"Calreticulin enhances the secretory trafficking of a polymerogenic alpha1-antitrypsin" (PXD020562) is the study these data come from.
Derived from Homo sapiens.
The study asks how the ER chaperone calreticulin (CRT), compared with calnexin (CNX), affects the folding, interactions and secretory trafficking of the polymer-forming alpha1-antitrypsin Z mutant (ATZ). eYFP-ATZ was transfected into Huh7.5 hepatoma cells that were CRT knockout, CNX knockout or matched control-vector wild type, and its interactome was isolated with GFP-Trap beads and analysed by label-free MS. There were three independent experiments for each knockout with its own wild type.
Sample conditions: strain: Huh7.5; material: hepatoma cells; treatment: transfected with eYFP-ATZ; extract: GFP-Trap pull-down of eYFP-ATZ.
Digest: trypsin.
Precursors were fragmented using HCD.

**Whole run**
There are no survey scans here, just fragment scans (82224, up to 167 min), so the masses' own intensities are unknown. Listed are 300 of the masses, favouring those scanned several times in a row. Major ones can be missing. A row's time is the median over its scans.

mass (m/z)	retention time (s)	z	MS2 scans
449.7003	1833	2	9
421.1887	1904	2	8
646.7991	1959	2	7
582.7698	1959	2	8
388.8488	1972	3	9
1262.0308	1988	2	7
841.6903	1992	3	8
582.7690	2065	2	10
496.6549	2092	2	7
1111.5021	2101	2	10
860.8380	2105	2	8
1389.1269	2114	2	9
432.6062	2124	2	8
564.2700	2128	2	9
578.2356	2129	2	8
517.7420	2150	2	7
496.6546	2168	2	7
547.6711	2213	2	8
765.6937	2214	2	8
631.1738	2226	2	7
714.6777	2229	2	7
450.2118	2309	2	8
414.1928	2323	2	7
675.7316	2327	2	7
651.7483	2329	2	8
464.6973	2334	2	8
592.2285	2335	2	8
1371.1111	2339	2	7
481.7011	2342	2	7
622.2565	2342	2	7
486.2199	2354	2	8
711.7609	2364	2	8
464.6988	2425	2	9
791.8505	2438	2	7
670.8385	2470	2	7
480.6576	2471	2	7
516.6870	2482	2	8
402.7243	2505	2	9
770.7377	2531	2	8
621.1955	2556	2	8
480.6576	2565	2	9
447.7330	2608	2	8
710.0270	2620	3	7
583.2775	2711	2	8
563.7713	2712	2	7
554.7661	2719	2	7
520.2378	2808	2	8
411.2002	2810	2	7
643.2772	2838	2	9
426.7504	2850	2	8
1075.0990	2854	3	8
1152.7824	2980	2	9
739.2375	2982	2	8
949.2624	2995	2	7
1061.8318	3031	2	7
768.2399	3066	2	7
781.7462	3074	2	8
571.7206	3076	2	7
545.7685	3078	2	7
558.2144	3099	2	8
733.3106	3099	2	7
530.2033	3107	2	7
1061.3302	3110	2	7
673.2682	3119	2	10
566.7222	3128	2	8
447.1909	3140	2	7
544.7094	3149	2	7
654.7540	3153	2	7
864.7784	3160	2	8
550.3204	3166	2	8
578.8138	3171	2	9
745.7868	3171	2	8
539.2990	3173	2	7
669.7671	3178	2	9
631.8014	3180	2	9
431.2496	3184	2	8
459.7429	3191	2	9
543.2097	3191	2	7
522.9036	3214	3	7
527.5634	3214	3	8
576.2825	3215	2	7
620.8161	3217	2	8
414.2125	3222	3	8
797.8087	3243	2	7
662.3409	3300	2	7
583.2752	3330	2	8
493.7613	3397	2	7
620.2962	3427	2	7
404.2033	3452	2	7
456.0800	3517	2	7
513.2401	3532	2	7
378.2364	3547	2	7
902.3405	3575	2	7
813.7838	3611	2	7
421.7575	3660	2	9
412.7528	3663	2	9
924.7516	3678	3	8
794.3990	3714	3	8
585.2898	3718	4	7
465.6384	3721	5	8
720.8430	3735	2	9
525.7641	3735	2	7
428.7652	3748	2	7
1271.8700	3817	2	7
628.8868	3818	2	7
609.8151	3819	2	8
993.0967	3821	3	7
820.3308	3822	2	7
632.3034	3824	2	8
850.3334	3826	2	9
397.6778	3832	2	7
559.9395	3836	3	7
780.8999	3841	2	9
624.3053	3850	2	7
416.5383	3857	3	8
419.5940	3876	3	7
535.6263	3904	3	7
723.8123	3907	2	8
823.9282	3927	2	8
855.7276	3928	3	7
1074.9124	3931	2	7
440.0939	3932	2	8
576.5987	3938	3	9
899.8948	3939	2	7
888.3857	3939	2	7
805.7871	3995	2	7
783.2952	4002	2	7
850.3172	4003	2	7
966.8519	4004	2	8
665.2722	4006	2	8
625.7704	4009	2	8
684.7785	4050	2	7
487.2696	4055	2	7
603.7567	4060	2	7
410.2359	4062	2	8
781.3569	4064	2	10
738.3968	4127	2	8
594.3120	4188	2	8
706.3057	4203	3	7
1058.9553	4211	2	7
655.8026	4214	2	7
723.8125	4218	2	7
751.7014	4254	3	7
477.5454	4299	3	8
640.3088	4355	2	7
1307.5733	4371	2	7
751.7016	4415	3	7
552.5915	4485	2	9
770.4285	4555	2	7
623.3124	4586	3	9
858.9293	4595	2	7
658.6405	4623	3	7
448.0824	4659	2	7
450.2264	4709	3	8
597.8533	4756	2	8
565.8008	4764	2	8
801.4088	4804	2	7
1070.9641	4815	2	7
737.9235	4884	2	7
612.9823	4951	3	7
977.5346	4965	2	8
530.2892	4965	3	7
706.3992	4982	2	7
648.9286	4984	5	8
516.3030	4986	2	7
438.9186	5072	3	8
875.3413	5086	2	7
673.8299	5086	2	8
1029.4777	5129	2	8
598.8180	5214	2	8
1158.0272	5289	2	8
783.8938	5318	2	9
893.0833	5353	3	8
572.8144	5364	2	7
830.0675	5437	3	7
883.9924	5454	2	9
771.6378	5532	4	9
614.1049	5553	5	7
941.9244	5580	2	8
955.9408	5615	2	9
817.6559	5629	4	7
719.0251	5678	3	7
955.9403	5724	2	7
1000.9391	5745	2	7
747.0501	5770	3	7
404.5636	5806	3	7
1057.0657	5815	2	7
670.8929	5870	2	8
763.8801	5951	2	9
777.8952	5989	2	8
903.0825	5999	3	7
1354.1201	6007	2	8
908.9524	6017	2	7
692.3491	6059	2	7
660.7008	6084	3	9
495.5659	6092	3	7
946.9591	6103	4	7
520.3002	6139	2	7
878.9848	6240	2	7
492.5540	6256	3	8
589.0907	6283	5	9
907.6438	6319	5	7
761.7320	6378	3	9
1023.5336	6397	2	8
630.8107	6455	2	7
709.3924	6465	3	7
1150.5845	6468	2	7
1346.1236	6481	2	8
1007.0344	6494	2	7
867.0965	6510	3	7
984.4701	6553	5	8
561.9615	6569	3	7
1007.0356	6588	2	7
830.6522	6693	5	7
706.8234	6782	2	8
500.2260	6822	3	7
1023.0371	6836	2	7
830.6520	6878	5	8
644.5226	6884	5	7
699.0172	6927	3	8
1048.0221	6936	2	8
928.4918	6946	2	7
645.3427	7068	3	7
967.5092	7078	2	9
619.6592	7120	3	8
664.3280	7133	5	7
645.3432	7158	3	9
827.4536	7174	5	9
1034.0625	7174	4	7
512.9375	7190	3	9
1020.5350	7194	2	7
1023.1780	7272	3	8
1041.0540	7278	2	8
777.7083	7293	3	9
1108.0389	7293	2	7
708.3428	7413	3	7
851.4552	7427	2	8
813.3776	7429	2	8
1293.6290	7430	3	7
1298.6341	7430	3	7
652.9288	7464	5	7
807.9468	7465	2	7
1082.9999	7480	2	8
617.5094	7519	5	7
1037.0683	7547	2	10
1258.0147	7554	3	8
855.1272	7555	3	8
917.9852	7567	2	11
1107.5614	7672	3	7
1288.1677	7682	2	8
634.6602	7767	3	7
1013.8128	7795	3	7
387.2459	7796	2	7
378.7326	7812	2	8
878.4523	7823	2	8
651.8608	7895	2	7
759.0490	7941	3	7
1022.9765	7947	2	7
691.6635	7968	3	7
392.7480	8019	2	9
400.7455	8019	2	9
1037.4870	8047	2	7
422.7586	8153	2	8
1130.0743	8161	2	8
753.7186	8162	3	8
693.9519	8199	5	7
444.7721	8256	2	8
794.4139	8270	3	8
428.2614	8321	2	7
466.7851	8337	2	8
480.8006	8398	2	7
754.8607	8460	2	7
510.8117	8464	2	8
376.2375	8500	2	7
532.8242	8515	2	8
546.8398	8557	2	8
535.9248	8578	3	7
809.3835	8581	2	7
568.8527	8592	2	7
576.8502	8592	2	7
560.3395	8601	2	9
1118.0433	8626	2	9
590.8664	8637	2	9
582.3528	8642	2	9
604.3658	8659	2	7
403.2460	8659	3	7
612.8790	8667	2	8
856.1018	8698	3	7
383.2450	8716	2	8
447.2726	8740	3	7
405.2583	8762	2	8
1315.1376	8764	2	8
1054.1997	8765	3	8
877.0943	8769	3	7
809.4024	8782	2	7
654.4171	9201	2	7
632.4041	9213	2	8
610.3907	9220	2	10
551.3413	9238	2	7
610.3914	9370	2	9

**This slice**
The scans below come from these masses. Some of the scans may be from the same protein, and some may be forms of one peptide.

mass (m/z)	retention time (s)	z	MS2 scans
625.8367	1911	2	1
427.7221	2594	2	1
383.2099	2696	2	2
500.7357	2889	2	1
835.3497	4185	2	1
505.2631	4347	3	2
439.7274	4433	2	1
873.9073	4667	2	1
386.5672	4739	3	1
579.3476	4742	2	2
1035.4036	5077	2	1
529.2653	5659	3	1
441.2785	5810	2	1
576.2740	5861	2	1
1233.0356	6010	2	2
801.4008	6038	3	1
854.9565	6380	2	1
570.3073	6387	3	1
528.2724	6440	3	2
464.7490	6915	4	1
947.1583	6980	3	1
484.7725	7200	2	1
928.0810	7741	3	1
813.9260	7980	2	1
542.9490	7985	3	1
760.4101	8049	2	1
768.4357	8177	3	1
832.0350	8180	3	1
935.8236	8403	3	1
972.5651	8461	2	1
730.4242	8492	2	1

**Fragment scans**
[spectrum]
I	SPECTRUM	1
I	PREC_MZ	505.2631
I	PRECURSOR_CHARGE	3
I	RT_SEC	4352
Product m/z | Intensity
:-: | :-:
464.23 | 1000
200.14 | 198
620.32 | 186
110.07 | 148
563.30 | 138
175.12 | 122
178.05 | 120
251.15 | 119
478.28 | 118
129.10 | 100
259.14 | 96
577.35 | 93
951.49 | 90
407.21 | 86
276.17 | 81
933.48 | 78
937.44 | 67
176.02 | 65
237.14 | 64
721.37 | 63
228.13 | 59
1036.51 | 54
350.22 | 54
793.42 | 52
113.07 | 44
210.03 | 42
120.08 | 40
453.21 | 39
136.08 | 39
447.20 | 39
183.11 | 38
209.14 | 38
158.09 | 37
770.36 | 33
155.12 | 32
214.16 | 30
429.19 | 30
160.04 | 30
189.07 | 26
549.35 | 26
Best candidate: NLLHVTDTGVGMTR
Estimated confidence: secure
Source protein: Endoplasmin (HSP90B1, P14625)
Ions assigned: 110.07 = imm. H; 158.09 = y(1)-NH3; 175.12 = y(1); 189.07 = int. GM; 200.14 = a(2); 209.14 = int. HV-CO; 228.13 = b(2); 237.14 = int. HV; 251.15 = int. LH; 259.14 = y(2)-NH3; 276.17 = y(2); 350.22 = int. LHV; 407.21 = y(3); 447.20 = y(4)-NH3; 453.21 = int. HVTD; 464.23 = y(4); 478.28 = b(4); 549.35 = a(5); 563.30 = y(5); 577.35 = b(5); 620.32 = y(6); 721.37 = y(7); 793.42 = b(7); 933.48 = b(9)-H2O; 937.44 = y(9); 951.49 = b(9); 1036.51 = y(10)

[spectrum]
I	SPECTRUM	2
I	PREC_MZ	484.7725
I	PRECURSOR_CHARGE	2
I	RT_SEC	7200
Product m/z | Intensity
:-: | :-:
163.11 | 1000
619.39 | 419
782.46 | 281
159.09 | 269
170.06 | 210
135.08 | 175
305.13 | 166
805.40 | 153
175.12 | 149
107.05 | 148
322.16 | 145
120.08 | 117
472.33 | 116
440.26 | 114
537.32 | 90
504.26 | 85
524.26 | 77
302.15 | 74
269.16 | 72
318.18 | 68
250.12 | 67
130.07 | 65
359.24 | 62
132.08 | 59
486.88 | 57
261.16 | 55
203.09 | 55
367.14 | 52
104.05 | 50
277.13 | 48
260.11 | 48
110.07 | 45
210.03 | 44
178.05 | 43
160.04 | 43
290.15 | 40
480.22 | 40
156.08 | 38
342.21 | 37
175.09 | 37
Best candidate: WYFLLAR
Estimated confidence: secure
Source protein: Medium-chain specific acyl-CoA dehydrogenase, mitochondrial (ACADM, P11310) (or a close relative)
Ions assigned: 120.08 = imm. F; 159.09 = imm. W; 175.12 = y(1); 322.16 = a(2); 342.21 = y(3)-NH3; 359.24 = y(3); 472.33 = y(4); 619.39 = y(5); 782.46 = y(6)

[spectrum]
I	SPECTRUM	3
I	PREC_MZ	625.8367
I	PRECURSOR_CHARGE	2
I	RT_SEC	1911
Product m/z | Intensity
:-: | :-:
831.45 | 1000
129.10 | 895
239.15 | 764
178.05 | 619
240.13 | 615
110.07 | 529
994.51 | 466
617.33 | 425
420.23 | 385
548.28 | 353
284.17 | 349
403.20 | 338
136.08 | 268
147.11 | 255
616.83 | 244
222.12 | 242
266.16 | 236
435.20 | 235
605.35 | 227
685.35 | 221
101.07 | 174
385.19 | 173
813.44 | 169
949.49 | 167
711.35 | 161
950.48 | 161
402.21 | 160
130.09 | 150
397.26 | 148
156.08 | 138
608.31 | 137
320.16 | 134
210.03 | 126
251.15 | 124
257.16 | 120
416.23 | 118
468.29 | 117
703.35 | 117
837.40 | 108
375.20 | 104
Best candidate: QKYPEHAIHK
Estimated confidence: secure
Source protein: DNA replication licensing factor MCM5 (MCM5, P33992)
Ions assigned: 101.07 = a(1); 110.07 = imm. H; 129.10 = y(1)-H2O; 130.09 = y(1)-NH3; 136.08 = imm. Y; 147.11 = y(1); 239.15 = b(2)-H2O; 240.13 = b(2)-NH3; 251.15 = int. IH; 257.16 = b(2); 266.16 = y(2)-H2O; 284.17 = y(2); 397.26 = y(3); 402.21 = b(3)-H2O; 403.20 = b(3)-NH3; 416.23 = y(7)++; 420.23 = b(3); 435.20 = int. PEHA; 468.29 = y(4); 548.28 = int. PEHAI; 605.35 = y(5); 616.83 = precursor-H2O++; 617.33 = precursor-NH3++; 685.35 = int. PEHAIH; 813.44 = y(7)-H2O; 831.45 = y(7); 837.40 = b(7)-NH3; 949.49 = b(8)-H2O; 950.48 = b(8)-NH3; 994.51 = y(8)

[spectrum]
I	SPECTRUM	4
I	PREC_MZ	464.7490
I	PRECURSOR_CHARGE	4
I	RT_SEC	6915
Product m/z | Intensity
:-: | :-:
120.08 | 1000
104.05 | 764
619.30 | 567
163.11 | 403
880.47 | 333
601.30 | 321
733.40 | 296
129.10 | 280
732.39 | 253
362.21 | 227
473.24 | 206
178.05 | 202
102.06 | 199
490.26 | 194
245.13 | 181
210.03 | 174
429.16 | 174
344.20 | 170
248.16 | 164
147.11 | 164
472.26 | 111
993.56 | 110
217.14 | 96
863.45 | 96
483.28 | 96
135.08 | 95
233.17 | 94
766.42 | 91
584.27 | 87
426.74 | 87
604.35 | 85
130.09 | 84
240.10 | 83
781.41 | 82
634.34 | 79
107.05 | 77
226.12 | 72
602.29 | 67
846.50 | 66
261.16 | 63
Best candidate: FNKPFVFLMIEQNTK
Estimated confidence: secure
Source protein: Alpha-1-antitrypsin (SERPINA1, P01009)
Ions assigned: 102.06 = imm. E; 104.05 = imm. M; 120.08 = imm. F; 129.10 = y(1)-H2O; 130.09 = y(1)-NH3; 147.11 = y(1); 217.14 = int. PF-CO; 233.17 = int. FL-CO; 245.13 = int. PF; 248.16 = y(2); 261.16 = int. FL; 344.20 = y(3)-H2O; 362.21 = y(3); 472.26 = y(4)-H2O; 473.24 = y(4)-NH3; 490.26 = y(4); 601.30 = y(5)-H2O; 604.35 = int. PFVFL; 619.30 = y(5); 634.34 = b(5); 732.39 = y(6); 733.40 = b(6); 863.45 = b(7)-NH3; 880.47 = b(7); 993.56 = b(8)

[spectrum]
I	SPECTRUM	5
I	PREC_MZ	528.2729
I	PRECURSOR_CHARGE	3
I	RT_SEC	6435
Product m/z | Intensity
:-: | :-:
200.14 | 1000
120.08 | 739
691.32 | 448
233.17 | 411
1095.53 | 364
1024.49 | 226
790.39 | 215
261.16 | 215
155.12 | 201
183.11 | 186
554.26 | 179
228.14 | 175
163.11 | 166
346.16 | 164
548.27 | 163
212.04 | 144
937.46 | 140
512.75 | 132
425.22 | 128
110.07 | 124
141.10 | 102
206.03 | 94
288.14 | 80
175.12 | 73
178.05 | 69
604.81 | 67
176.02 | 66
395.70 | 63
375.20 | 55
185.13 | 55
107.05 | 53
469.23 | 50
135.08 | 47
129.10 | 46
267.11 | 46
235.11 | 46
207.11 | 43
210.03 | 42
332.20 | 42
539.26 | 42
Best candidate: NIFLASFVHEYSR
Estimated confidence: secure
Source protein: Alpha-fetoprotein (AFP, P02771)
Ions assigned: 110.07 = imm. H; 120.08 = imm. F; 175.12 = y(1); 185.13 = int. LA; 200.14 = a(2); 207.11 = int. SF-CO; 228.14 = b(2); 233.17 = int. IF-CO; 235.11 = int. SF; 261.16 = int. IF; 267.11 = int. HE; 332.20 = int. FLA; 346.16 = y(5)++; 375.20 = b(3); 395.70 = y(6)++; 425.22 = y(3); 469.23 = y(7)++; 512.75 = y(8)++; 539.26 = y(9)-H2O++; 548.27 = y(9)++; 554.26 = y(4); 604.81 = y(10)++; 691.32 = y(5); 790.39 = y(6); 937.46 = y(7); 1024.49 = y(8); 1095.53 = y(9)

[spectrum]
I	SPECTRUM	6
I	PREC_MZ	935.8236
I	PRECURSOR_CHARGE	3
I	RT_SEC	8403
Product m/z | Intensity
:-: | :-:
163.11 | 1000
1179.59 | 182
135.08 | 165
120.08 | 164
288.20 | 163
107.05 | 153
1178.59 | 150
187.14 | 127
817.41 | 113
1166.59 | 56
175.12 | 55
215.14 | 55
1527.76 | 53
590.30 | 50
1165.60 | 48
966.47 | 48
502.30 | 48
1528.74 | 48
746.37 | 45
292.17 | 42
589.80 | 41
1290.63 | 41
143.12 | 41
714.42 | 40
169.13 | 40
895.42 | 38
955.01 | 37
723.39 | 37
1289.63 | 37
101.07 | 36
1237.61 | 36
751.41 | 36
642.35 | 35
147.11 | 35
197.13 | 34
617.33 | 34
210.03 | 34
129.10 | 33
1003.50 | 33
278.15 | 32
Best candidate: TISSSLAVVDLIDAIQ(+0.98)PGC(+57.02)INYDLVK
Estimated confidence: uncertain
Could also be: TISSSLAVVDLIDAIQPGC(+57.02)INYDLVK at M+1, outside chance
Either deamidation, or the instrument picked a heavier isotope.
Source protein: Plastin-3 (PLS3, P13797), if the peptide is right
Ions assigned for the first candidate: 129.10 = y(1)-H2O; 147.11 = y(1); 187.14 = a(2); 197.13 = b(2)-H2O; 215.14 = b(2); 589.80 = y(10)++; 590.30 = y(10)++ isotope; 642.35 = b(7)-H2O; 746.37 = y(13)++; 751.41 = y(6); 1165.60 = y(21)++; 1178.59 = y(10); 1179.59 = y(10) isotope; 1289.63 = y(11)-H2O; 1290.63 = y(11)-NH3

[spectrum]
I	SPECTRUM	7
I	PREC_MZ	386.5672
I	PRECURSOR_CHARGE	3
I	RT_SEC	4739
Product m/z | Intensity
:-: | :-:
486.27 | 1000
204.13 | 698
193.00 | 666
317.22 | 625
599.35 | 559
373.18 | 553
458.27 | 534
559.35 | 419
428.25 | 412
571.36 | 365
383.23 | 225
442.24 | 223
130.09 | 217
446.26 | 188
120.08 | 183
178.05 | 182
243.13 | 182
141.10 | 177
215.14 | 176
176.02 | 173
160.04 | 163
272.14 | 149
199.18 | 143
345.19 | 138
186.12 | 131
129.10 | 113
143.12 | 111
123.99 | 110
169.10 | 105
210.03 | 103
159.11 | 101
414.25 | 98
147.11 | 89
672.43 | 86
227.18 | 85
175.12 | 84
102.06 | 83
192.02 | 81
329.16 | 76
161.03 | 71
Best candidate: SLRELELGLK
Estimated confidence: favoured
Could also be: SLRELLEGLK, outside chance
The peaks leave doubt about the order of one residue pair.
Source protein: Dynein axonemal heavy chain 9 (DNAH9, Q9NYC9), if the peptide is right
Ions assigned for the first candidate: 102.06 = imm. E; 129.10 = y(1)-H2O; 130.09 = y(1)-NH3; 147.11 = y(1); 159.11 = y(3)++; 317.22 = y(3); 458.27 = a(4); 486.27 = b(4); 559.35 = y(5); 571.36 = a(5); 599.35 = b(5); 672.43 = y(6)

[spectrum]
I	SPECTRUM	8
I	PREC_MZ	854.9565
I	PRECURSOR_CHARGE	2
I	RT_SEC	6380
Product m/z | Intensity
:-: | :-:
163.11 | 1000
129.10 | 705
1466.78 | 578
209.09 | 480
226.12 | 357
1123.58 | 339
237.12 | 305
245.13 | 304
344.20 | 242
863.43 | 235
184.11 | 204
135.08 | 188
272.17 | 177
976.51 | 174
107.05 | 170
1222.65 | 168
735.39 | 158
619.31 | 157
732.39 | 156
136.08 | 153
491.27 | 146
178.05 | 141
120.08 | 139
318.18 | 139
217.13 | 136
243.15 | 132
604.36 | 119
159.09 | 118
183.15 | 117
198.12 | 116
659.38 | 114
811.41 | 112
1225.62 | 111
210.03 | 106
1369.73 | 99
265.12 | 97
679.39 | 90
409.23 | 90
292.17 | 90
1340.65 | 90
Best candidate: NKPFVFLMIEQNTK
Estimated confidence: secure
Source protein: Alpha-1-antitrypsin (SERPINA1, P01009)
Ions assigned: 120.08 = imm. F; 129.10 = y(1)-H2O; 226.12 = b(2)-NH3; 243.15 = b(2); 344.20 = y(3)-H2O; 491.27 = int. PFVF; 604.36 = int. PFVFL; 619.31 = y(5); 732.39 = y(6); 735.39 = int. PFVFLM; 863.43 = y(7); 976.51 = y(8); 1123.58 = y(9); 1222.65 = y(10); 1369.73 = y(11); 1466.78 = y(12)

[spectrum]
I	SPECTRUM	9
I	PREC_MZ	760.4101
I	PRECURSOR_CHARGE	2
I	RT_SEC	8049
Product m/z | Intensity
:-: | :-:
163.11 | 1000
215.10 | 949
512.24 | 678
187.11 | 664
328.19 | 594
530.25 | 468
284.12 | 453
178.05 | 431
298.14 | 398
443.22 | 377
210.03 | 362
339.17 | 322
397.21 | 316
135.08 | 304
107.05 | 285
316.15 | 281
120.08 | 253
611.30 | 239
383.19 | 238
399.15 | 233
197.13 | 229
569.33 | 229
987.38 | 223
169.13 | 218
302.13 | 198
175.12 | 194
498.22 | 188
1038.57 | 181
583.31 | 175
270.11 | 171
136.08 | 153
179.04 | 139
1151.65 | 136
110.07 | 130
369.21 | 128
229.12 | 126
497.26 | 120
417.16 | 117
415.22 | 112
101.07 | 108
Best candidate: GDPVIYSLQVMLGK
Estimated confidence: uncertain
Source protein: Fibronectin type-III domain-containing protein 3A (FNDC3A, Q9Y2H6), if the peptide is right
Ions assigned: 101.07 = imm. Q; 136.08 = imm. Y; 187.11 = y(2)-NH3; 270.11 = b(3); 1038.57 = y(9); 1151.65 = y(10)

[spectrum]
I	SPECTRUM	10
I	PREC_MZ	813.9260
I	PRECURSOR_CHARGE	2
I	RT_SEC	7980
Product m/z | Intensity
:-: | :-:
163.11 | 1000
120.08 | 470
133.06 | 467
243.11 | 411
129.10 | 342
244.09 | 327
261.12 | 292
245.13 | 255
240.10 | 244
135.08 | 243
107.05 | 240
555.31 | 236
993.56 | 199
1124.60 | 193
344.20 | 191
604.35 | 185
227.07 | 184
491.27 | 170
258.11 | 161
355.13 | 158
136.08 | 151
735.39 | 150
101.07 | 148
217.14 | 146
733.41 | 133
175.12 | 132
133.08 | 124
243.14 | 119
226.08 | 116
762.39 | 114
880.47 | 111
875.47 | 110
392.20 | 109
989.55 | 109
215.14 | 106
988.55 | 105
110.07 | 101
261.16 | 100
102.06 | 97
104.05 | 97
Against scan 4, the neutral mass is about 229.13 Da lighter. Shared peaks include scan 4's b(6), b(7) and b(8).
Best candidate: FNKPFVFLMIEQN
Estimated confidence: secure
Source protein: Alpha-1-antitrypsin (SERPINA1, P01009)
Ions assigned: 101.07 = imm. Q; 102.06 = imm. E; 104.05 = imm. M; 120.08 = imm. F; 133.06 = y(1); 243.11 = y(2)-H2O; 244.09 = y(2)-NH3; 261.12 = y(2); 344.20 = int. PFV; 392.20 = int. FLM; 491.27 = int. PFVF; 604.35 = int. PFVFL; 733.41 = b(6); 735.39 = int. PFVFLM; 880.47 = b(7); 993.56 = b(8); 1124.60 = b(9)

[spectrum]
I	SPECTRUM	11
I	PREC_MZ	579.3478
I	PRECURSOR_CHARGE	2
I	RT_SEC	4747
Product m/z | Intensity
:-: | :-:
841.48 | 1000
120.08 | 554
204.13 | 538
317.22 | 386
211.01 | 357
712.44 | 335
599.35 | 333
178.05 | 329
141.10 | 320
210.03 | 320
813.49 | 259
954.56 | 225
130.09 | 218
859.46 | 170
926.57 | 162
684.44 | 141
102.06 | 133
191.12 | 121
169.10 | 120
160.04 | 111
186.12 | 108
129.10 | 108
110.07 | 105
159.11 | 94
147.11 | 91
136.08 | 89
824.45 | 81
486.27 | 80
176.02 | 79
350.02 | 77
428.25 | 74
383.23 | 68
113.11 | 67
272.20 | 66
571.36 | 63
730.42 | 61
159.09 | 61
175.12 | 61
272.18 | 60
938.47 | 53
Best candidate: SLRELELLGK
Estimated confidence: favoured
Ions assigned: 102.06 = imm. E; 129.10 = y(1)-H2O; 130.09 = y(1)-NH3; 147.11 = y(1); 186.12 = y(2)-H2O; 204.13 = y(2); 317.22 = y(3); 486.27 = b(4); 599.35 = b(5); 813.49 = a(7); 824.45 = b(7)-NH3; 841.48 = b(7); 926.57 = a(8); 954.56 = b(8)

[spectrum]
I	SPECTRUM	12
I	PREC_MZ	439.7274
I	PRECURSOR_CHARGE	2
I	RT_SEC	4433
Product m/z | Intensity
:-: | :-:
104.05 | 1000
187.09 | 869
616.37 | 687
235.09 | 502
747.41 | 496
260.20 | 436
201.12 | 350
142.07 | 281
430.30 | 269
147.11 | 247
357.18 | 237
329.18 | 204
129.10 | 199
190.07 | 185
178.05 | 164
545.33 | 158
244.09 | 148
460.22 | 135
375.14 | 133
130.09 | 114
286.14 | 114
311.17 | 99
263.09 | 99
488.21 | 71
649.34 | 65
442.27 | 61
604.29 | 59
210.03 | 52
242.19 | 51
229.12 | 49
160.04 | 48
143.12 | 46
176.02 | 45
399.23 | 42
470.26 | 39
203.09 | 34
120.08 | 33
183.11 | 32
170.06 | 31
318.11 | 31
Best candidate: GIEGMIMK
Estimated confidence: uncertain
Source protein: Phospholipase D1 (PLD1, Q13393), if the peptide is right
Ions assigned: 104.05 = imm. M; 129.10 = y(1)-H2O; 130.09 = y(1)-NH3; 143.12 = a(2); 147.11 = y(1); 318.11 = int. EGM; 329.18 = a(4); 357.18 = b(4); 460.22 = a(5); 488.21 = b(5)

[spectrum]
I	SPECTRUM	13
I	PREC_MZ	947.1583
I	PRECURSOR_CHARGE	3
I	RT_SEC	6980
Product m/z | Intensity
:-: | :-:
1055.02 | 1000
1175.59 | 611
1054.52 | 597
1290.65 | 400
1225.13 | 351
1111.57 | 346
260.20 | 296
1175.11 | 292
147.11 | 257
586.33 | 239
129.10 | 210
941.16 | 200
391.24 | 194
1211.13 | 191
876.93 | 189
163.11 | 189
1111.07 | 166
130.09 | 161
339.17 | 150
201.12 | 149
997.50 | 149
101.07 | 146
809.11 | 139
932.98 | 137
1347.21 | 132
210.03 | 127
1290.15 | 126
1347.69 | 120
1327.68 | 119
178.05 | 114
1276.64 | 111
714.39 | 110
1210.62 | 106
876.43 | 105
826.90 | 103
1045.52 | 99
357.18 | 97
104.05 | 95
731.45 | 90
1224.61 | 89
Best candidate: EVADEVTRPRPSGEEVLQDIQVMLK at M+1
Estimated confidence: favoured
Could also be: EVADEVTRPRPSGEEVLQ(+0.98)DIQVMLK, outside chance
Either deamidation, or the instrument picked a heavier isotope.
Source protein: DNA replication licensing factor MCM5 (MCM5, P33992)
Ions assigned for the first candidate: 101.07 = imm. Q; 104.05 = imm. M; 129.10 = y(1)-H2O; 130.09 = y(1)-NH3; 147.11 = y(1); 201.12 = a(2); 260.20 = y(2); 357.18 = int. LQD; 391.24 = y(3); 731.45 = y(6); 826.90 = b(15)++; 876.43 = b(16)++; 876.93 = b(16)++ isotope; 932.98 = b(17)++; 941.16 = precursor-NH3+++; 997.50 = b(9); 1045.52 = b(19)-H2O++; 1054.52 = b(19)++; 1055.02 = b(19)++ isotope; 1111.07 = b(20)++; 1111.57 = b(20)++ isotope; 1175.11 = b(21)++; 1224.61 = b(22)++; 1290.15 = b(23)++; 1290.65 = b(23)++ isotope

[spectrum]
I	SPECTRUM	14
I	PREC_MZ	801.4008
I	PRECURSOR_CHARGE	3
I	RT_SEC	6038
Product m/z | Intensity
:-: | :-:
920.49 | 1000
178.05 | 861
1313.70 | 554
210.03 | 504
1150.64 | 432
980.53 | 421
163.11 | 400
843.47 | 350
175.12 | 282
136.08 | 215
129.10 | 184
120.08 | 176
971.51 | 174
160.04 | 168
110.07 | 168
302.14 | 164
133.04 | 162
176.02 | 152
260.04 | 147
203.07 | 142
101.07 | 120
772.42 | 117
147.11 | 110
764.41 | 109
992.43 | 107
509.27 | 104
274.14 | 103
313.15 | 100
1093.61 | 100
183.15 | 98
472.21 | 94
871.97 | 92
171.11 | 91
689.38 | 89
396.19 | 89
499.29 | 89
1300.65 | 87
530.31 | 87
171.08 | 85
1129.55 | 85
Best candidate: SDVC(+57.02)TPGGTTIYGLHALEQGGLR
Estimated confidence: secure
Source protein: Pyrroline-5-carboxylate reductase 3 (PYCR3, Q53H96)
Ions assigned: 101.07 = imm. Q; 110.07 = imm. H; 133.04 = imm. C(cam); 136.08 = imm. Y; 171.11 = int. GL; 175.12 = y(1); 203.07 = b(2); 274.14 = a(3); 302.14 = b(3); 313.15 = int. TPGG; 530.31 = y(5); 764.41 = y(14)++; 772.42 = y(7); 843.47 = y(8); 871.97 = y(17)++; 920.49 = y(18)++; 980.53 = y(9); 1093.61 = y(10); 1150.64 = y(11); 1313.70 = y(12)

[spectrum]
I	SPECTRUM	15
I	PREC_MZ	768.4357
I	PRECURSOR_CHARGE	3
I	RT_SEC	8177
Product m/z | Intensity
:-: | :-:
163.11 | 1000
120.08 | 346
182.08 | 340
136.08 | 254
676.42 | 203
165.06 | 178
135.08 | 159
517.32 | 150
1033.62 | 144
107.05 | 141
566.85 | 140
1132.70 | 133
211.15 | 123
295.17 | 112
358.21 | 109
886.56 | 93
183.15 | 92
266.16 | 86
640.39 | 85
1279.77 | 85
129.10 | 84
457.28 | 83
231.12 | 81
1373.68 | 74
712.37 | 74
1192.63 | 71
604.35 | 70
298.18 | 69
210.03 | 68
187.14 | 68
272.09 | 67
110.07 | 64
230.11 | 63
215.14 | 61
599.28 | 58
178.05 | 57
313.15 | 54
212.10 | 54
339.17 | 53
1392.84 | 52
Best candidate: KHPSLIPLFVFIGTGATGATLY
Estimated confidence: probable
Source protein: Cytochrome c oxidase subunit NDUFA4 (NDUFA4, O00483)
Ions assigned: 110.07 = imm. H; 120.08 = imm. F; 136.08 = imm. Y; 182.08 = y(1); 183.15 = int. IP-CO; 187.14 = int. TL-CO; 211.15 = int. IP; 212.10 = int. TGA-H2O; 215.14 = int. TL; 230.11 = int. TGA; 266.16 = b(2); 295.17 = y(2); 298.18 = int. PSL; 358.21 = int. PLF; 457.28 = int. PLFV; 517.32 = b(9)++; 566.85 = b(10)++; 604.35 = int. PLFVF; 640.39 = b(11)++; 676.42 = b(6); 886.56 = b(8); 1033.62 = b(9); 1132.70 = b(10); 1279.77 = b(11); 1392.84 = b(12)

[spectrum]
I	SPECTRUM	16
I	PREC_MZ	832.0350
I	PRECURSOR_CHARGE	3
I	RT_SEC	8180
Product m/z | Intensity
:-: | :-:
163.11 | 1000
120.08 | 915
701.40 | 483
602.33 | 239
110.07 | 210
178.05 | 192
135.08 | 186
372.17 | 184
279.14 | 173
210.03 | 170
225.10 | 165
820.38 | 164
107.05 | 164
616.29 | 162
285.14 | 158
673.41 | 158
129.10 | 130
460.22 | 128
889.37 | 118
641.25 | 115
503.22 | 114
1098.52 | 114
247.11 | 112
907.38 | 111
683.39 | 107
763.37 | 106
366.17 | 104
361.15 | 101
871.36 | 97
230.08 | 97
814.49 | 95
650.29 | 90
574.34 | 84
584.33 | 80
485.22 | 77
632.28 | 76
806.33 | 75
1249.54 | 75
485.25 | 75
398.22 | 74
Best candidate: EGNDKDFTLNDFGFMIFHSPY
Estimated confidence: probable
Source protein: Hydroxymethylglutaryl-CoA synthase, cytoplasmic (HMGCS1, Q01581)
Ions assigned: 110.07 = imm. H; 120.08 = imm. F; 279.14 = y(2); 366.17 = y(3); 372.17 = int. FHS; 485.22 = y(4)-H2O; 503.22 = y(4); 632.28 = y(5)-H2O; 641.25 = b(6)-H2O; 650.29 = y(5); 763.37 = y(6); 806.33 = b(7); 889.37 = b(8)-H2O; 907.38 = b(8); 1098.52 = y(9); 1249.54 = b(11)

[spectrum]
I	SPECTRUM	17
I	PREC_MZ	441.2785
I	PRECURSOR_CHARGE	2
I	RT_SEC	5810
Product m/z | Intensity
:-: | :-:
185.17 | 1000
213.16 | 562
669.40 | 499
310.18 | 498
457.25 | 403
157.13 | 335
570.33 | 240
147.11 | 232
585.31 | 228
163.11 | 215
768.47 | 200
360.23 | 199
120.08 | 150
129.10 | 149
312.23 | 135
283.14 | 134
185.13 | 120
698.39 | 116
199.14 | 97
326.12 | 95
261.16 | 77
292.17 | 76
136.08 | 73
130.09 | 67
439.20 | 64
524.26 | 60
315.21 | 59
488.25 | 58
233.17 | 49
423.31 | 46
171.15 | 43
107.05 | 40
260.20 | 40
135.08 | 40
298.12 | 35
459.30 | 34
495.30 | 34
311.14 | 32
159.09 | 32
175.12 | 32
Best candidate: IVVLFYK
Estimated confidence: secure
Source protein: eIF5-mimic protein 2 (BZW1, Q7L1Q6) (or a close relative)
Ions assigned: 120.08 = imm. F; 129.10 = y(1)-H2O; 130.09 = y(1)-NH3; 136.08 = imm. Y; 147.11 = y(1); 171.15 = int. VV-CO; 185.17 = a(2); 199.14 = int. VV; 213.16 = b(2); 233.17 = int. LF-CO; 261.16 = int. LF; 283.14 = int. FY-CO; 292.17 = y(2)-H2O; 310.18 = y(2); 311.14 = int. FY; 312.23 = b(3); 360.23 = int. VLF; 457.25 = y(3); 459.30 = int. VVLF; 570.33 = y(4); 669.40 = y(5); 768.47 = y(6)

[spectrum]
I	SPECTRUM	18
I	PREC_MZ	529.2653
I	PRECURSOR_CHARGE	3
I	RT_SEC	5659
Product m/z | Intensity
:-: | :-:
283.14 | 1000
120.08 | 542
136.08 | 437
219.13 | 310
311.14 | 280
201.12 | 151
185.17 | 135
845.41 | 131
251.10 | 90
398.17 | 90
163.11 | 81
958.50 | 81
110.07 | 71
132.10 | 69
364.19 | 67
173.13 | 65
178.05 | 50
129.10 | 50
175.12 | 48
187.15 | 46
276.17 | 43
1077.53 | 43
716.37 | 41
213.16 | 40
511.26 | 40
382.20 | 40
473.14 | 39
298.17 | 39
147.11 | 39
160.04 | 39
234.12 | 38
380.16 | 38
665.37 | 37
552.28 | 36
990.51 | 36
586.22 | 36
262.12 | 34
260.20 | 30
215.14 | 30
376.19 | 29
Best candidate: VFNFSTSHIFETR at M+1
Estimated confidence: probable
Ions assigned: 110.07 = imm. H; 120.08 = imm. F; 175.12 = y(1); 276.17 = y(2); 552.28 = y(4); 665.37 = y(5); 990.51 = y(8); 1077.53 = y(9)

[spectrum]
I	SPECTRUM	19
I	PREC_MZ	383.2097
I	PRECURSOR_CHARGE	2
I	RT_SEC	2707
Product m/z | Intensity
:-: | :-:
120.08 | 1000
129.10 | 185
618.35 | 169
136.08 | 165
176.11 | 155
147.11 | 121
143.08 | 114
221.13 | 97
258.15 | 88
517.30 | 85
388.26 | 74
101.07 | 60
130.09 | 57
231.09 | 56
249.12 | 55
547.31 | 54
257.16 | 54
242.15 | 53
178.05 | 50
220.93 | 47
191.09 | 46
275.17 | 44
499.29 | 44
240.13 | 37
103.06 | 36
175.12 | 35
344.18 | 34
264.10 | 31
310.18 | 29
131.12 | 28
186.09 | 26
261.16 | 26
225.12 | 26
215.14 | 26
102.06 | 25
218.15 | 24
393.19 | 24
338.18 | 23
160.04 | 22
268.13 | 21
Best candidate: FTEAGLK
Estimated confidence: secure
Source protein: eIF5-mimic protein 2 (BZW1, Q7L1Q6) (or a close relative)
Ions assigned: 102.06 = imm. E; 120.08 = imm. F; 129.10 = y(1)-H2O; 130.09 = y(1)-NH3; 147.11 = y(1); 221.13 = a(2); 242.15 = int. AGL; 249.12 = b(2); 388.26 = y(4); 499.29 = y(5)-H2O; 517.30 = y(5); 618.35 = y(6)

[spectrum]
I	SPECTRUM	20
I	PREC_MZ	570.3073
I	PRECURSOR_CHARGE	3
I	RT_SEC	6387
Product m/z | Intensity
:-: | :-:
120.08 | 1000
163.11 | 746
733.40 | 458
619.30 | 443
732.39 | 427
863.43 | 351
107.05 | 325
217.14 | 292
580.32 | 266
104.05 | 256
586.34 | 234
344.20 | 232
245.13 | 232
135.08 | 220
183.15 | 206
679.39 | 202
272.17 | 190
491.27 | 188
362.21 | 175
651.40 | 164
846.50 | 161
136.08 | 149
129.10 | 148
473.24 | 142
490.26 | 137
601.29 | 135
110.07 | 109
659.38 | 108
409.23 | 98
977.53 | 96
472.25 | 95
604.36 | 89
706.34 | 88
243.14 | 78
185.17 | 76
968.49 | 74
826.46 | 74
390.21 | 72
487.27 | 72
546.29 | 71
Same neutral mass as scan 8, at another charge and at about the same time. Recurring here: scan 8's b(2), y(5), y(6) and y(7).
Best candidate: NKPFVFLMIEQNTK
Estimated confidence: secure
Source protein: Alpha-1-antitrypsin (SERPINA1, P01009)
Ions assigned: 104.05 = imm. M; 120.08 = imm. F; 129.10 = y(1)-H2O; 243.14 = b(2); 245.13 = int. PF; 344.20 = y(3)-H2O; 362.21 = y(3); 472.25 = y(4)-H2O; 473.24 = y(4)-NH3; 487.27 = b(4); 490.26 = y(4); 491.27 = int. PFVF; 586.34 = b(5); 601.29 = y(5)-H2O; 619.30 = y(5); 732.39 = y(6); 733.40 = b(6); 846.50 = b(7); 863.43 = y(7); 977.53 = b(8)

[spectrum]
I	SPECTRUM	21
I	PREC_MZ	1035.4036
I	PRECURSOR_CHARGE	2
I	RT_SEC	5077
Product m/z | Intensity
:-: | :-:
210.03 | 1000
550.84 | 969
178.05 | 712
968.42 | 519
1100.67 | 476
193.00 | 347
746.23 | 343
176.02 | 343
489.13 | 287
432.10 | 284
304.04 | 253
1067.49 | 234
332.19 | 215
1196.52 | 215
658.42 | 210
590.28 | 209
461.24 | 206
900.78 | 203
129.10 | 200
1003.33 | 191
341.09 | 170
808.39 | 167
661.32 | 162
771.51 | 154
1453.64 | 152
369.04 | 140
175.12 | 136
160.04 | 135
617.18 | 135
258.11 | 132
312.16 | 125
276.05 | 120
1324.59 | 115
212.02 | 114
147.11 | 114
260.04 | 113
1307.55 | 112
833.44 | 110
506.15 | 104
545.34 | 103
Best candidate: C(+39.99)C(+57.02)QGQEQEVC(+57.02)FAEEGQK
Estimated confidence: probable
Source protein: Alpha-fetoprotein (AFP, P02771)
Ions assigned: 129.10 = y(1)-H2O; 147.11 = y(1); 258.11 = int. QE; 276.05 = a(2); 304.04 = b(2); 332.19 = y(3); 432.10 = b(3); 461.24 = y(4); 489.13 = b(4); 590.28 = y(5); 617.18 = b(5); 661.32 = y(6); 746.23 = b(6); 808.39 = y(7); 968.42 = y(8); 1003.33 = b(8); 1067.49 = y(9); 1196.52 = y(10); 1307.55 = y(11)-NH3; 1324.59 = y(11); 1453.64 = y(12)

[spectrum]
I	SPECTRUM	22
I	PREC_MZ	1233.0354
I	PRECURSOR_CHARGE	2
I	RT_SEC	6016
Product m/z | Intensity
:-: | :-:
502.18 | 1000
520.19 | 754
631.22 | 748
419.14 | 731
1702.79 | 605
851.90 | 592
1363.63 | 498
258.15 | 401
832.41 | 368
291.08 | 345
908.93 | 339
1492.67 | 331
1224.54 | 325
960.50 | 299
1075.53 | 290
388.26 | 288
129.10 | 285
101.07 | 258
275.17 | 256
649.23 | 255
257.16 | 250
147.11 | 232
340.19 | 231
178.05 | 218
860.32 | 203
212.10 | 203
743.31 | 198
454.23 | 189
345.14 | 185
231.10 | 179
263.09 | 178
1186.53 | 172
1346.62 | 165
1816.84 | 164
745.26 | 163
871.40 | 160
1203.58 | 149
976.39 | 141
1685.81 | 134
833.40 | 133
Best candidate: C(+39.99)FQTENPLEC(+57.02)QDKGEEELQK
Estimated confidence: favoured
Source protein: Alpha-fetoprotein (AFP, P02771), if the peptide is right
Ions assigned: 101.07 = imm. Q; 129.10 = y(1)-H2O; 147.11 = y(1); 212.10 = int. NP; 231.10 = int. TE; 257.16 = y(2)-H2O; 258.15 = y(2)-NH3; 263.09 = a(2); 275.17 = y(2); 291.08 = b(2); 340.19 = int. PLE; 345.14 = int. TEN; 388.26 = y(3); 419.14 = b(3); 454.23 = int. ENPL; 502.18 = b(4)-H2O; 520.19 = b(4); 631.22 = b(5)-H2O; 649.23 = b(5); 743.31 = int. PLEC(+57.02)QD; 745.26 = b(6)-H2O; 832.41 = y(7); 851.90 = y(14)++; 860.32 = b(7); 908.93 = y(15)++; 960.50 = y(8); 1075.53 = y(9); 1203.58 = y(10); 1363.63 = y(11); 1492.67 = y(12); 1702.79 = y(14); 1816.84 = y(15)

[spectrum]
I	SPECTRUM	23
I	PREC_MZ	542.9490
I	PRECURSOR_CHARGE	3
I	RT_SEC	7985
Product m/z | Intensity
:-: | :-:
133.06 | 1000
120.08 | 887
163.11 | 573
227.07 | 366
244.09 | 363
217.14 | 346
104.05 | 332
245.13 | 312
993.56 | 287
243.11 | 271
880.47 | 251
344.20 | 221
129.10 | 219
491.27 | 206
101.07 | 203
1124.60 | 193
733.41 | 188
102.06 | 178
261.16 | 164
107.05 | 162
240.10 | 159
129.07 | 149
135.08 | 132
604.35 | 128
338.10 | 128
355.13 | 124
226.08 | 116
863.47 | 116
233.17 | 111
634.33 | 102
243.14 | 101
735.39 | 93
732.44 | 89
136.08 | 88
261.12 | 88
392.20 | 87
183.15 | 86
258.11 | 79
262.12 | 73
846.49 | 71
The same neutral mass as scan 10, at another charge and at about the same time. Recurring here: scan 10's b(6), b(7), b(8), b(9), y(1) and y(2).
Best candidate: FNKPFVFLMIEQN
Estimated confidence: secure
Source protein: Alpha-1-antitrypsin (SERPINA1, P01009)
Ions assigned: 101.07 = imm. Q; 102.06 = imm. E; 104.05 = imm. M; 120.08 = imm. F; 133.06 = y(1); 233.17 = int. FL-CO; 240.10 = int. EQ-H2O; 243.11 = y(2)-H2O; 243.14 = int. IE; 244.09 = y(2)-NH3; 245.13 = int. PF; 258.11 = int. EQ; 261.12 = y(2); 261.16 = int. FL; 262.12 = b(2); 344.20 = int. PFV; 392.20 = int. FLM; 491.27 = int. PFVF; 604.35 = int. PFVFL; 634.33 = b(5); 733.41 = b(6); 735.39 = int. PFVFLM; 880.47 = b(7); 993.56 = b(8); 1124.60 = b(9)

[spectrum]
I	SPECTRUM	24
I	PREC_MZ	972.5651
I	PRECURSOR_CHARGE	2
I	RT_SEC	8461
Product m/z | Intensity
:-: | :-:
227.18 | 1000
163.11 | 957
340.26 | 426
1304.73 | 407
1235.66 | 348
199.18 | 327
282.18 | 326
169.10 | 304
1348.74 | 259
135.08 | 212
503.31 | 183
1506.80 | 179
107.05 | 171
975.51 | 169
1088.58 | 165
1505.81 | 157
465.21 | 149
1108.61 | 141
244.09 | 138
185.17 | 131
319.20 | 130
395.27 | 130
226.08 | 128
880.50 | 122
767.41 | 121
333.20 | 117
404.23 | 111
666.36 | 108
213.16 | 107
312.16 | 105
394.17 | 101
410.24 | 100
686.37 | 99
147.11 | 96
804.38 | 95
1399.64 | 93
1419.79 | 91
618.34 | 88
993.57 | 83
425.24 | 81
Best candidate: LLIVSNPVDILTYVAWK
Estimated confidence: probable
Could also be: LIIVSNPVDILTYVAWK, outside chance
I/L variants: identical fragment masses.
Source protein: L-lactate dehydrogenase A chain (LDHA, P00338) (or a close relative)
Ions assigned for the first candidate: 147.11 = y(1); 199.18 = a(2); 227.18 = b(2); 312.16 = int. PVD; 333.20 = y(2); 340.26 = b(3); 404.23 = y(3); 425.24 = int. PVDI; 666.36 = y(5); 767.41 = y(6); 880.50 = y(7); 993.57 = y(8); 1108.61 = y(9); 1304.73 = y(11); 1505.81 = y(13)
Another precursor seems to contribute: ENAPAIIFIDEIDAIATK (2+), giving 244.09 = b(2); 319.20 = y(3); 975.51 = y(9); 1235.66 = y(11); 1348.74 = y(12)

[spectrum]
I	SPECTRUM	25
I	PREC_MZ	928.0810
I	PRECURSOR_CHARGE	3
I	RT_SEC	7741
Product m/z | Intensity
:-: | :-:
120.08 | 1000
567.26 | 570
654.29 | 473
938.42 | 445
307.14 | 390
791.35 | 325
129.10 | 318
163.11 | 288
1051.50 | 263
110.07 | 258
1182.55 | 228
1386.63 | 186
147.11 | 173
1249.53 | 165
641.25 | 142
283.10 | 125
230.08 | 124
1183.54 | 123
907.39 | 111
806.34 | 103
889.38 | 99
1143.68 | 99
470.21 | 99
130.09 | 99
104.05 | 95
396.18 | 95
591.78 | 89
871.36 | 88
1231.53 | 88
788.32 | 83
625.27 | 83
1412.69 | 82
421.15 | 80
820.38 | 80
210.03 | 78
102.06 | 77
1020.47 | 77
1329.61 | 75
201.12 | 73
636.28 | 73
Against scan 16, the neutral mass is about 288.14 Da heavier. The peaks in common include scan 16's b(7), b(8) and b(11). Moved by the same mass: scan 16's y(2) to 567.26 (y(4) here), y(3) to 654.29 (y(5) here), y(4) to 791.35 (y(6) here), y(5) to 938.42 (y(7) here), y(6) to 1051.50 (y(8) here).
Best candidate: EGNDKDFTLNDFGFMIFHSPYC(+57.02)K
Estimated confidence: secure
Source protein: Hydroxymethylglutaryl-CoA synthase, cytoplasmic (HMGCS1, Q01581)
Ions assigned: 102.06 = a(1); 104.05 = imm. M; 110.07 = imm. H; 120.08 = imm. F; 129.10 = y(1)-H2O; 130.09 = y(1)-NH3; 147.11 = y(1); 230.08 = int. ND; 283.10 = b(3)-H2O; 307.14 = y(2); 396.18 = y(6)++; 421.15 = int. PYC(+57.02); 470.21 = y(3); 567.26 = y(4); 591.78 = y(9)++; 625.27 = b(11)++; 636.28 = y(5)-H2O; 641.25 = b(6)-H2O; 654.29 = y(5); 788.32 = b(7)-H2O; 791.35 = y(6); 806.34 = b(7); 889.38 = b(8)-H2O; 907.39 = b(8); 938.42 = y(7); 1020.47 = b(9); 1051.50 = y(8); 1182.55 = y(9); 1231.53 = b(11)-H2O; 1249.53 = b(11); 1329.61 = y(10); 1386.63 = y(11)

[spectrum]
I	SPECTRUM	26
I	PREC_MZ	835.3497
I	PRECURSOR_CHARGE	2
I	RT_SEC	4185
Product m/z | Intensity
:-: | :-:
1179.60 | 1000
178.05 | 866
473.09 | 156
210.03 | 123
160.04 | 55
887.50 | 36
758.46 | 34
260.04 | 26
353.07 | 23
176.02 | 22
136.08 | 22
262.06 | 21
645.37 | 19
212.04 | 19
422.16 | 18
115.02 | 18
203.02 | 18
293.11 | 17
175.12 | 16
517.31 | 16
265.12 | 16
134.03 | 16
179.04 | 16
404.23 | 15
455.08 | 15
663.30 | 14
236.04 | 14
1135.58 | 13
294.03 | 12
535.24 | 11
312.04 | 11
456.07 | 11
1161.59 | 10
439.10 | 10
Best candidate: no reliable match

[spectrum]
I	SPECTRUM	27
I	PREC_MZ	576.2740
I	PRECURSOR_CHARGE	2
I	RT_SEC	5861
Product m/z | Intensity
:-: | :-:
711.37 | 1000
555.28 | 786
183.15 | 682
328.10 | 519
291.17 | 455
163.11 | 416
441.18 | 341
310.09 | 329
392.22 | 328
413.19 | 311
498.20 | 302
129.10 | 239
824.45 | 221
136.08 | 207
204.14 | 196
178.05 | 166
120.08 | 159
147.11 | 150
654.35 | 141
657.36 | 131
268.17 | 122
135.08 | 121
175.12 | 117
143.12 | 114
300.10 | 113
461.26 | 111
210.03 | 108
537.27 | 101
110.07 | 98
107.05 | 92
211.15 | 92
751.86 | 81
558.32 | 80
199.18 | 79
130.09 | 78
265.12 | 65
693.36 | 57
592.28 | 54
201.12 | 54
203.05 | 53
Best candidate: C(+39.99)SPIGVYTSGK
Estimated confidence: favoured
Source protein: DNA replication licensing factor MCM5 (MCM5, P33992), if the peptide is right
Ions assigned: 129.10 = y(1)-H2O; 130.09 = y(1)-NH3; 136.08 = imm. Y; 147.11 = y(1); 183.15 = int. PI-CO; 203.05 = a(2); 204.14 = y(2); 211.15 = int. PI; 265.12 = int. YT; 268.17 = int. PIG; 291.17 = y(3); 300.10 = a(3); 310.09 = b(3)-H2O; 328.10 = b(3); 392.22 = y(4); 413.19 = a(4); 441.18 = b(4); 461.26 = y(9)++; 498.20 = b(5); 537.27 = y(5)-H2O; 555.28 = y(5); 654.35 = y(6); 693.36 = y(7)-H2O; 711.37 = y(7); 824.45 = y(8)

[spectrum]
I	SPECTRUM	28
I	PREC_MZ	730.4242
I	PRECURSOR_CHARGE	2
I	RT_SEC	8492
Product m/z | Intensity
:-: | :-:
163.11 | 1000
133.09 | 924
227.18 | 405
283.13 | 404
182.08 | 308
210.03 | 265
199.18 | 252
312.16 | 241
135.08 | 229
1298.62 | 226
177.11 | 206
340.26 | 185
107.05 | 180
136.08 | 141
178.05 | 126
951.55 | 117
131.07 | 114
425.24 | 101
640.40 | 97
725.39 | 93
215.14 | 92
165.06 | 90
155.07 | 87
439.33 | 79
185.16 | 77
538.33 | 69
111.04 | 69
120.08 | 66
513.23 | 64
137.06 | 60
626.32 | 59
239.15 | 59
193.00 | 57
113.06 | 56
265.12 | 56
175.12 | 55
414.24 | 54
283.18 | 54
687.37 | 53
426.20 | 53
Relative to scan 24, this peptide measures about 484.28 Da lighter. Shared peaks include that scan's b(2) and b(3). Shifted by that mass: scan 24's y(5) to 182.08 (y(1) here), y(6) to 283.13 (y(2) here).
Best candidate: LLIVSNPVDILTY
Estimated confidence: favoured
Could also be: LIIVSNPVDILTY, outside chance
I/L variants: identical fragment masses.
Source protein: L-lactate dehydrogenase A chain (LDHA, P00338) (or a close relative)
Ions assigned for the first candidate: 136.08 = imm. Y; 182.08 = y(1); 199.18 = a(2); 227.18 = b(2); 265.12 = y(2)-H2O; 283.13 = y(2); 312.16 = int. PVD; 340.26 = b(3); 425.24 = int. PVDI; 426.20 = int. NPVD; 439.33 = b(4); 640.40 = b(6); 951.55 = b(9)

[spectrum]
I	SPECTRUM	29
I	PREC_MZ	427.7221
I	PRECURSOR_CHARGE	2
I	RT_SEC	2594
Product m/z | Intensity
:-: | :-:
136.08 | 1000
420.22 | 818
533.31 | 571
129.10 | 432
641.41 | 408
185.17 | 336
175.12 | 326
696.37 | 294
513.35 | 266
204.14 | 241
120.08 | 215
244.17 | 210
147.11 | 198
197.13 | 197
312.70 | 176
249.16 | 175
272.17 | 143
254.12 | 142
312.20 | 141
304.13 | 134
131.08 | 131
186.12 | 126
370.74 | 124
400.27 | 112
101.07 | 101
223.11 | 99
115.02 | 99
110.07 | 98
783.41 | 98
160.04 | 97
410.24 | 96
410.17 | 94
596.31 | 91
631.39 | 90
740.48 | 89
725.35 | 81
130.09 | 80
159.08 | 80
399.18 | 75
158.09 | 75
Best candidate: ASYISSAR
Estimated confidence: secure
Source protein: Triokinase/FMN cyclase (TKFC, Q3LXA3)
Ions assigned: 131.08 = a(2); 136.08 = imm. Y; 158.09 = y(1)-NH3; 159.08 = b(2); 175.12 = y(1); 304.13 = b(3)-H2O; 420.22 = y(4); 533.31 = y(5); 696.37 = y(6)

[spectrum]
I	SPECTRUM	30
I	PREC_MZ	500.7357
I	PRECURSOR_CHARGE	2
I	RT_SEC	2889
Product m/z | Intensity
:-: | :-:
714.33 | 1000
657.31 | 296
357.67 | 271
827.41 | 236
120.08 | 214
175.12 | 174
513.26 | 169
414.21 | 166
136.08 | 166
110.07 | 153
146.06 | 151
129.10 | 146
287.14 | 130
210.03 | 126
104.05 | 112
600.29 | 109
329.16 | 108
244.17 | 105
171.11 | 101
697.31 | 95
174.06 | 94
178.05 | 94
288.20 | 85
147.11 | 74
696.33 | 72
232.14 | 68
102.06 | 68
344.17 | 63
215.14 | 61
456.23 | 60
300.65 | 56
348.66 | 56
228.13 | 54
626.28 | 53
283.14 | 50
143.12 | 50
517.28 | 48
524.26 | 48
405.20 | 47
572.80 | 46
Best candidate: (+42.01)-MLGGSGSHGR
Estimated confidence: secure
Source protein: Isoform 3 of Caldesmon (CALD1, Q05682-3)
Ions assigned: 104.05 = imm. M; 110.07 = imm. H; 143.12 = int. LG-CO; 146.06 = a(1); 171.11 = int. LG; 174.06 = b(1); 175.12 = y(1); 228.13 = int. LGG; 232.14 = y(2); 287.14 = b(2); 300.65 = y(6)++; 329.16 = y(7)++; 344.17 = b(3); 348.66 = y(8)-H2O++; 357.67 = y(8)++; 405.20 = y(9)-H2O++; 414.21 = y(9)++; 456.23 = y(4); 513.26 = y(5); 600.29 = y(6); 657.31 = y(7); 696.33 = y(8)-H2O; 697.31 = y(8)-NH3; 714.33 = y(8); 827.41 = y(9)

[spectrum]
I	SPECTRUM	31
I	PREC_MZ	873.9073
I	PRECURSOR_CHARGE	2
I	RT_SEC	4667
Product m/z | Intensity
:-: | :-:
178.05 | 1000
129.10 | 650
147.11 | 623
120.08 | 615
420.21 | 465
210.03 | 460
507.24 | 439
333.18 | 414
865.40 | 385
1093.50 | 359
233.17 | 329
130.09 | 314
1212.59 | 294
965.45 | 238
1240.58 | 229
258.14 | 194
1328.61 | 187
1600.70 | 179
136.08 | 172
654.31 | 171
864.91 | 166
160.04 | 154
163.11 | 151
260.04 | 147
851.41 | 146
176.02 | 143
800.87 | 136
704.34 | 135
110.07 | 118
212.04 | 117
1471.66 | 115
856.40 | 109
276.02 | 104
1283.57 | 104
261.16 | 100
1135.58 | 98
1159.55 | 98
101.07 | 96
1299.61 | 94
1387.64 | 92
Best candidate: FLGDRDFNQFSSGEK
Estimated confidence: secure
Source protein: Alpha-fetoprotein (AFP, P02771)
Ions assigned: 101.07 = imm. Q; 120.08 = imm. F; 129.10 = y(1)-H2O; 130.09 = y(1)-NH3; 147.11 = y(1); 233.17 = a(2); 258.14 = y(2)-H2O; 261.16 = b(2); 333.18 = y(3); 420.21 = y(4); 507.24 = y(5); 654.31 = y(6); 704.34 = b(6); 851.41 = b(7); 864.91 = precursor-H2O++; 865.40 = precursor-NH3++; 965.45 = b(8); 1093.50 = b(9); 1212.59 = a(10); 1240.58 = b(10); 1471.66 = b(13); 1600.70 = b(14)

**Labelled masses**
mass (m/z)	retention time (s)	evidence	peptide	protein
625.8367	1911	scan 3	QKYPEHAIHK	MCM5
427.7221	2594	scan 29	ASYISSAR	TKFC
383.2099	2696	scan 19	FTEAGLK	BZW1 (or a close relative)
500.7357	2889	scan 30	(+42.01)-MLGGSGSHGR	CALD1
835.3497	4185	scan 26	unassigned	-
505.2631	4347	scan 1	NLLHVTDTGVGMTR	HSP90B1
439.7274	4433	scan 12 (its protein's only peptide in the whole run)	GIEGMIMK (uncertain)	PLD1, if the peptide is right (rests on one peptide)
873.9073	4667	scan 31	FLGDRDFNQFSSGEK	AFP
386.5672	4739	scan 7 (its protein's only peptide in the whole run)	SLRELELGLK (uncertain)	DNAH9, if the peptide is right (rests on one peptide)
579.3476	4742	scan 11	SLRELELLGK (uncertain)	-
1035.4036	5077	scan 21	C(+39.99)C(+57.02)QGQEQEVC(+57.02)FAEEGQK	AFP
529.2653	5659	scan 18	VFNFSTSHIFETR at M+1	-
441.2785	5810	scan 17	IVVLFYK	BZW1 (or a close relative)
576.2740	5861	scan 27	C(+39.99)SPIGVYTSGK (uncertain)	MCM5, if the peptide is right
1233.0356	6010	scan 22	C(+39.99)FQTENPLEC(+57.02)QDKGEEELQK (uncertain)	AFP, if the peptide is right
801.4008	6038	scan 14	SDVC(+57.02)TPGGTTIYGLHALEQGGLR	PYCR3
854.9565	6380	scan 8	NKPFVFLMIEQNTK	SERPINA1
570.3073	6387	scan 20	NKPFVFLMIEQNTK	SERPINA1
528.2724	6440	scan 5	NIFLASFVHEYSR	AFP
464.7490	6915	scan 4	FNKPFVFLMIEQNTK	SERPINA1
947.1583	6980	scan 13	EVADEVTRPRPSGEEVLQDIQVMLK at M+1 (uncertain)	MCM5
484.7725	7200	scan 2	WYFLLAR	ACADM (or a close relative)
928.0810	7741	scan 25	EGNDKDFTLNDFGFMIFHSPYC(+57.02)K	HMGCS1
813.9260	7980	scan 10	FNKPFVFLMIEQN	SERPINA1
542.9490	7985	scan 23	FNKPFVFLMIEQN	SERPINA1
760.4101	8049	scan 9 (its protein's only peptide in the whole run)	GDPVIYSLQVMLGK (uncertain)	FNDC3A, if the peptide is right (rests on one peptide)
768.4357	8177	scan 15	KHPSLIPLFVFIGTGATGATLY	NDUFA4
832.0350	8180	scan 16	EGNDKDFTLNDFGFMIFHSPY	HMGCS1
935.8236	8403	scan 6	TISSSLAVVDLIDAIQ(+0.98)PGC(+57.02)INYDLVK (only a guess)	PLS3, if the peptide is right
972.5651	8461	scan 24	LLIVSNPVDILTYVAWK	LDHA (or a close relative)
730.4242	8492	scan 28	LLIVSNPVDILTY (I or L uncertain)	LDHA (or a close relative)

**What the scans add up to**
- Scans 3 and 13: 2 peptides of DNA replication licensing factor MCM5 (MCM5, P33992). These scans cover residues 105-129 and 701-710 of its 734 residues. Scan 27 may belong here too.
- Scans 4, 8, 10, 20 and 23: 3 peptides of Alpha-1-antitrypsin (SERPINA1, P01009). These scans cover residues 390-404 of its 418 residues.
- Scans 5, 21 and 31: 3 peptides of Alpha-fetoprotein (AFP, P02771). These scans cover residues 333-360 and 582-598 of its 609 residues. Scan 22 may belong here too.
- Scans 16 and 25: 2 peptides of Hydroxymethylglutaryl-CoA synthase, cytoplasmic (HMGCS1, Q01581). These scans cover residues 247-269 of its 520 residues.
- Scans 17 and 19: 2 peptides of eIF5-mimic protein 2 (BZW1, Q7L1Q6). These scans cover residues 233-239 and 362-368 of its 419 residues. Each could also come from a close relative.
- Scans 24 and 28: 2 peptides of L-lactate dehydrogenase A chain (LDHA, P00338). These scans cover residues 133-149 of its 332 residues. Each could also come from a close relative.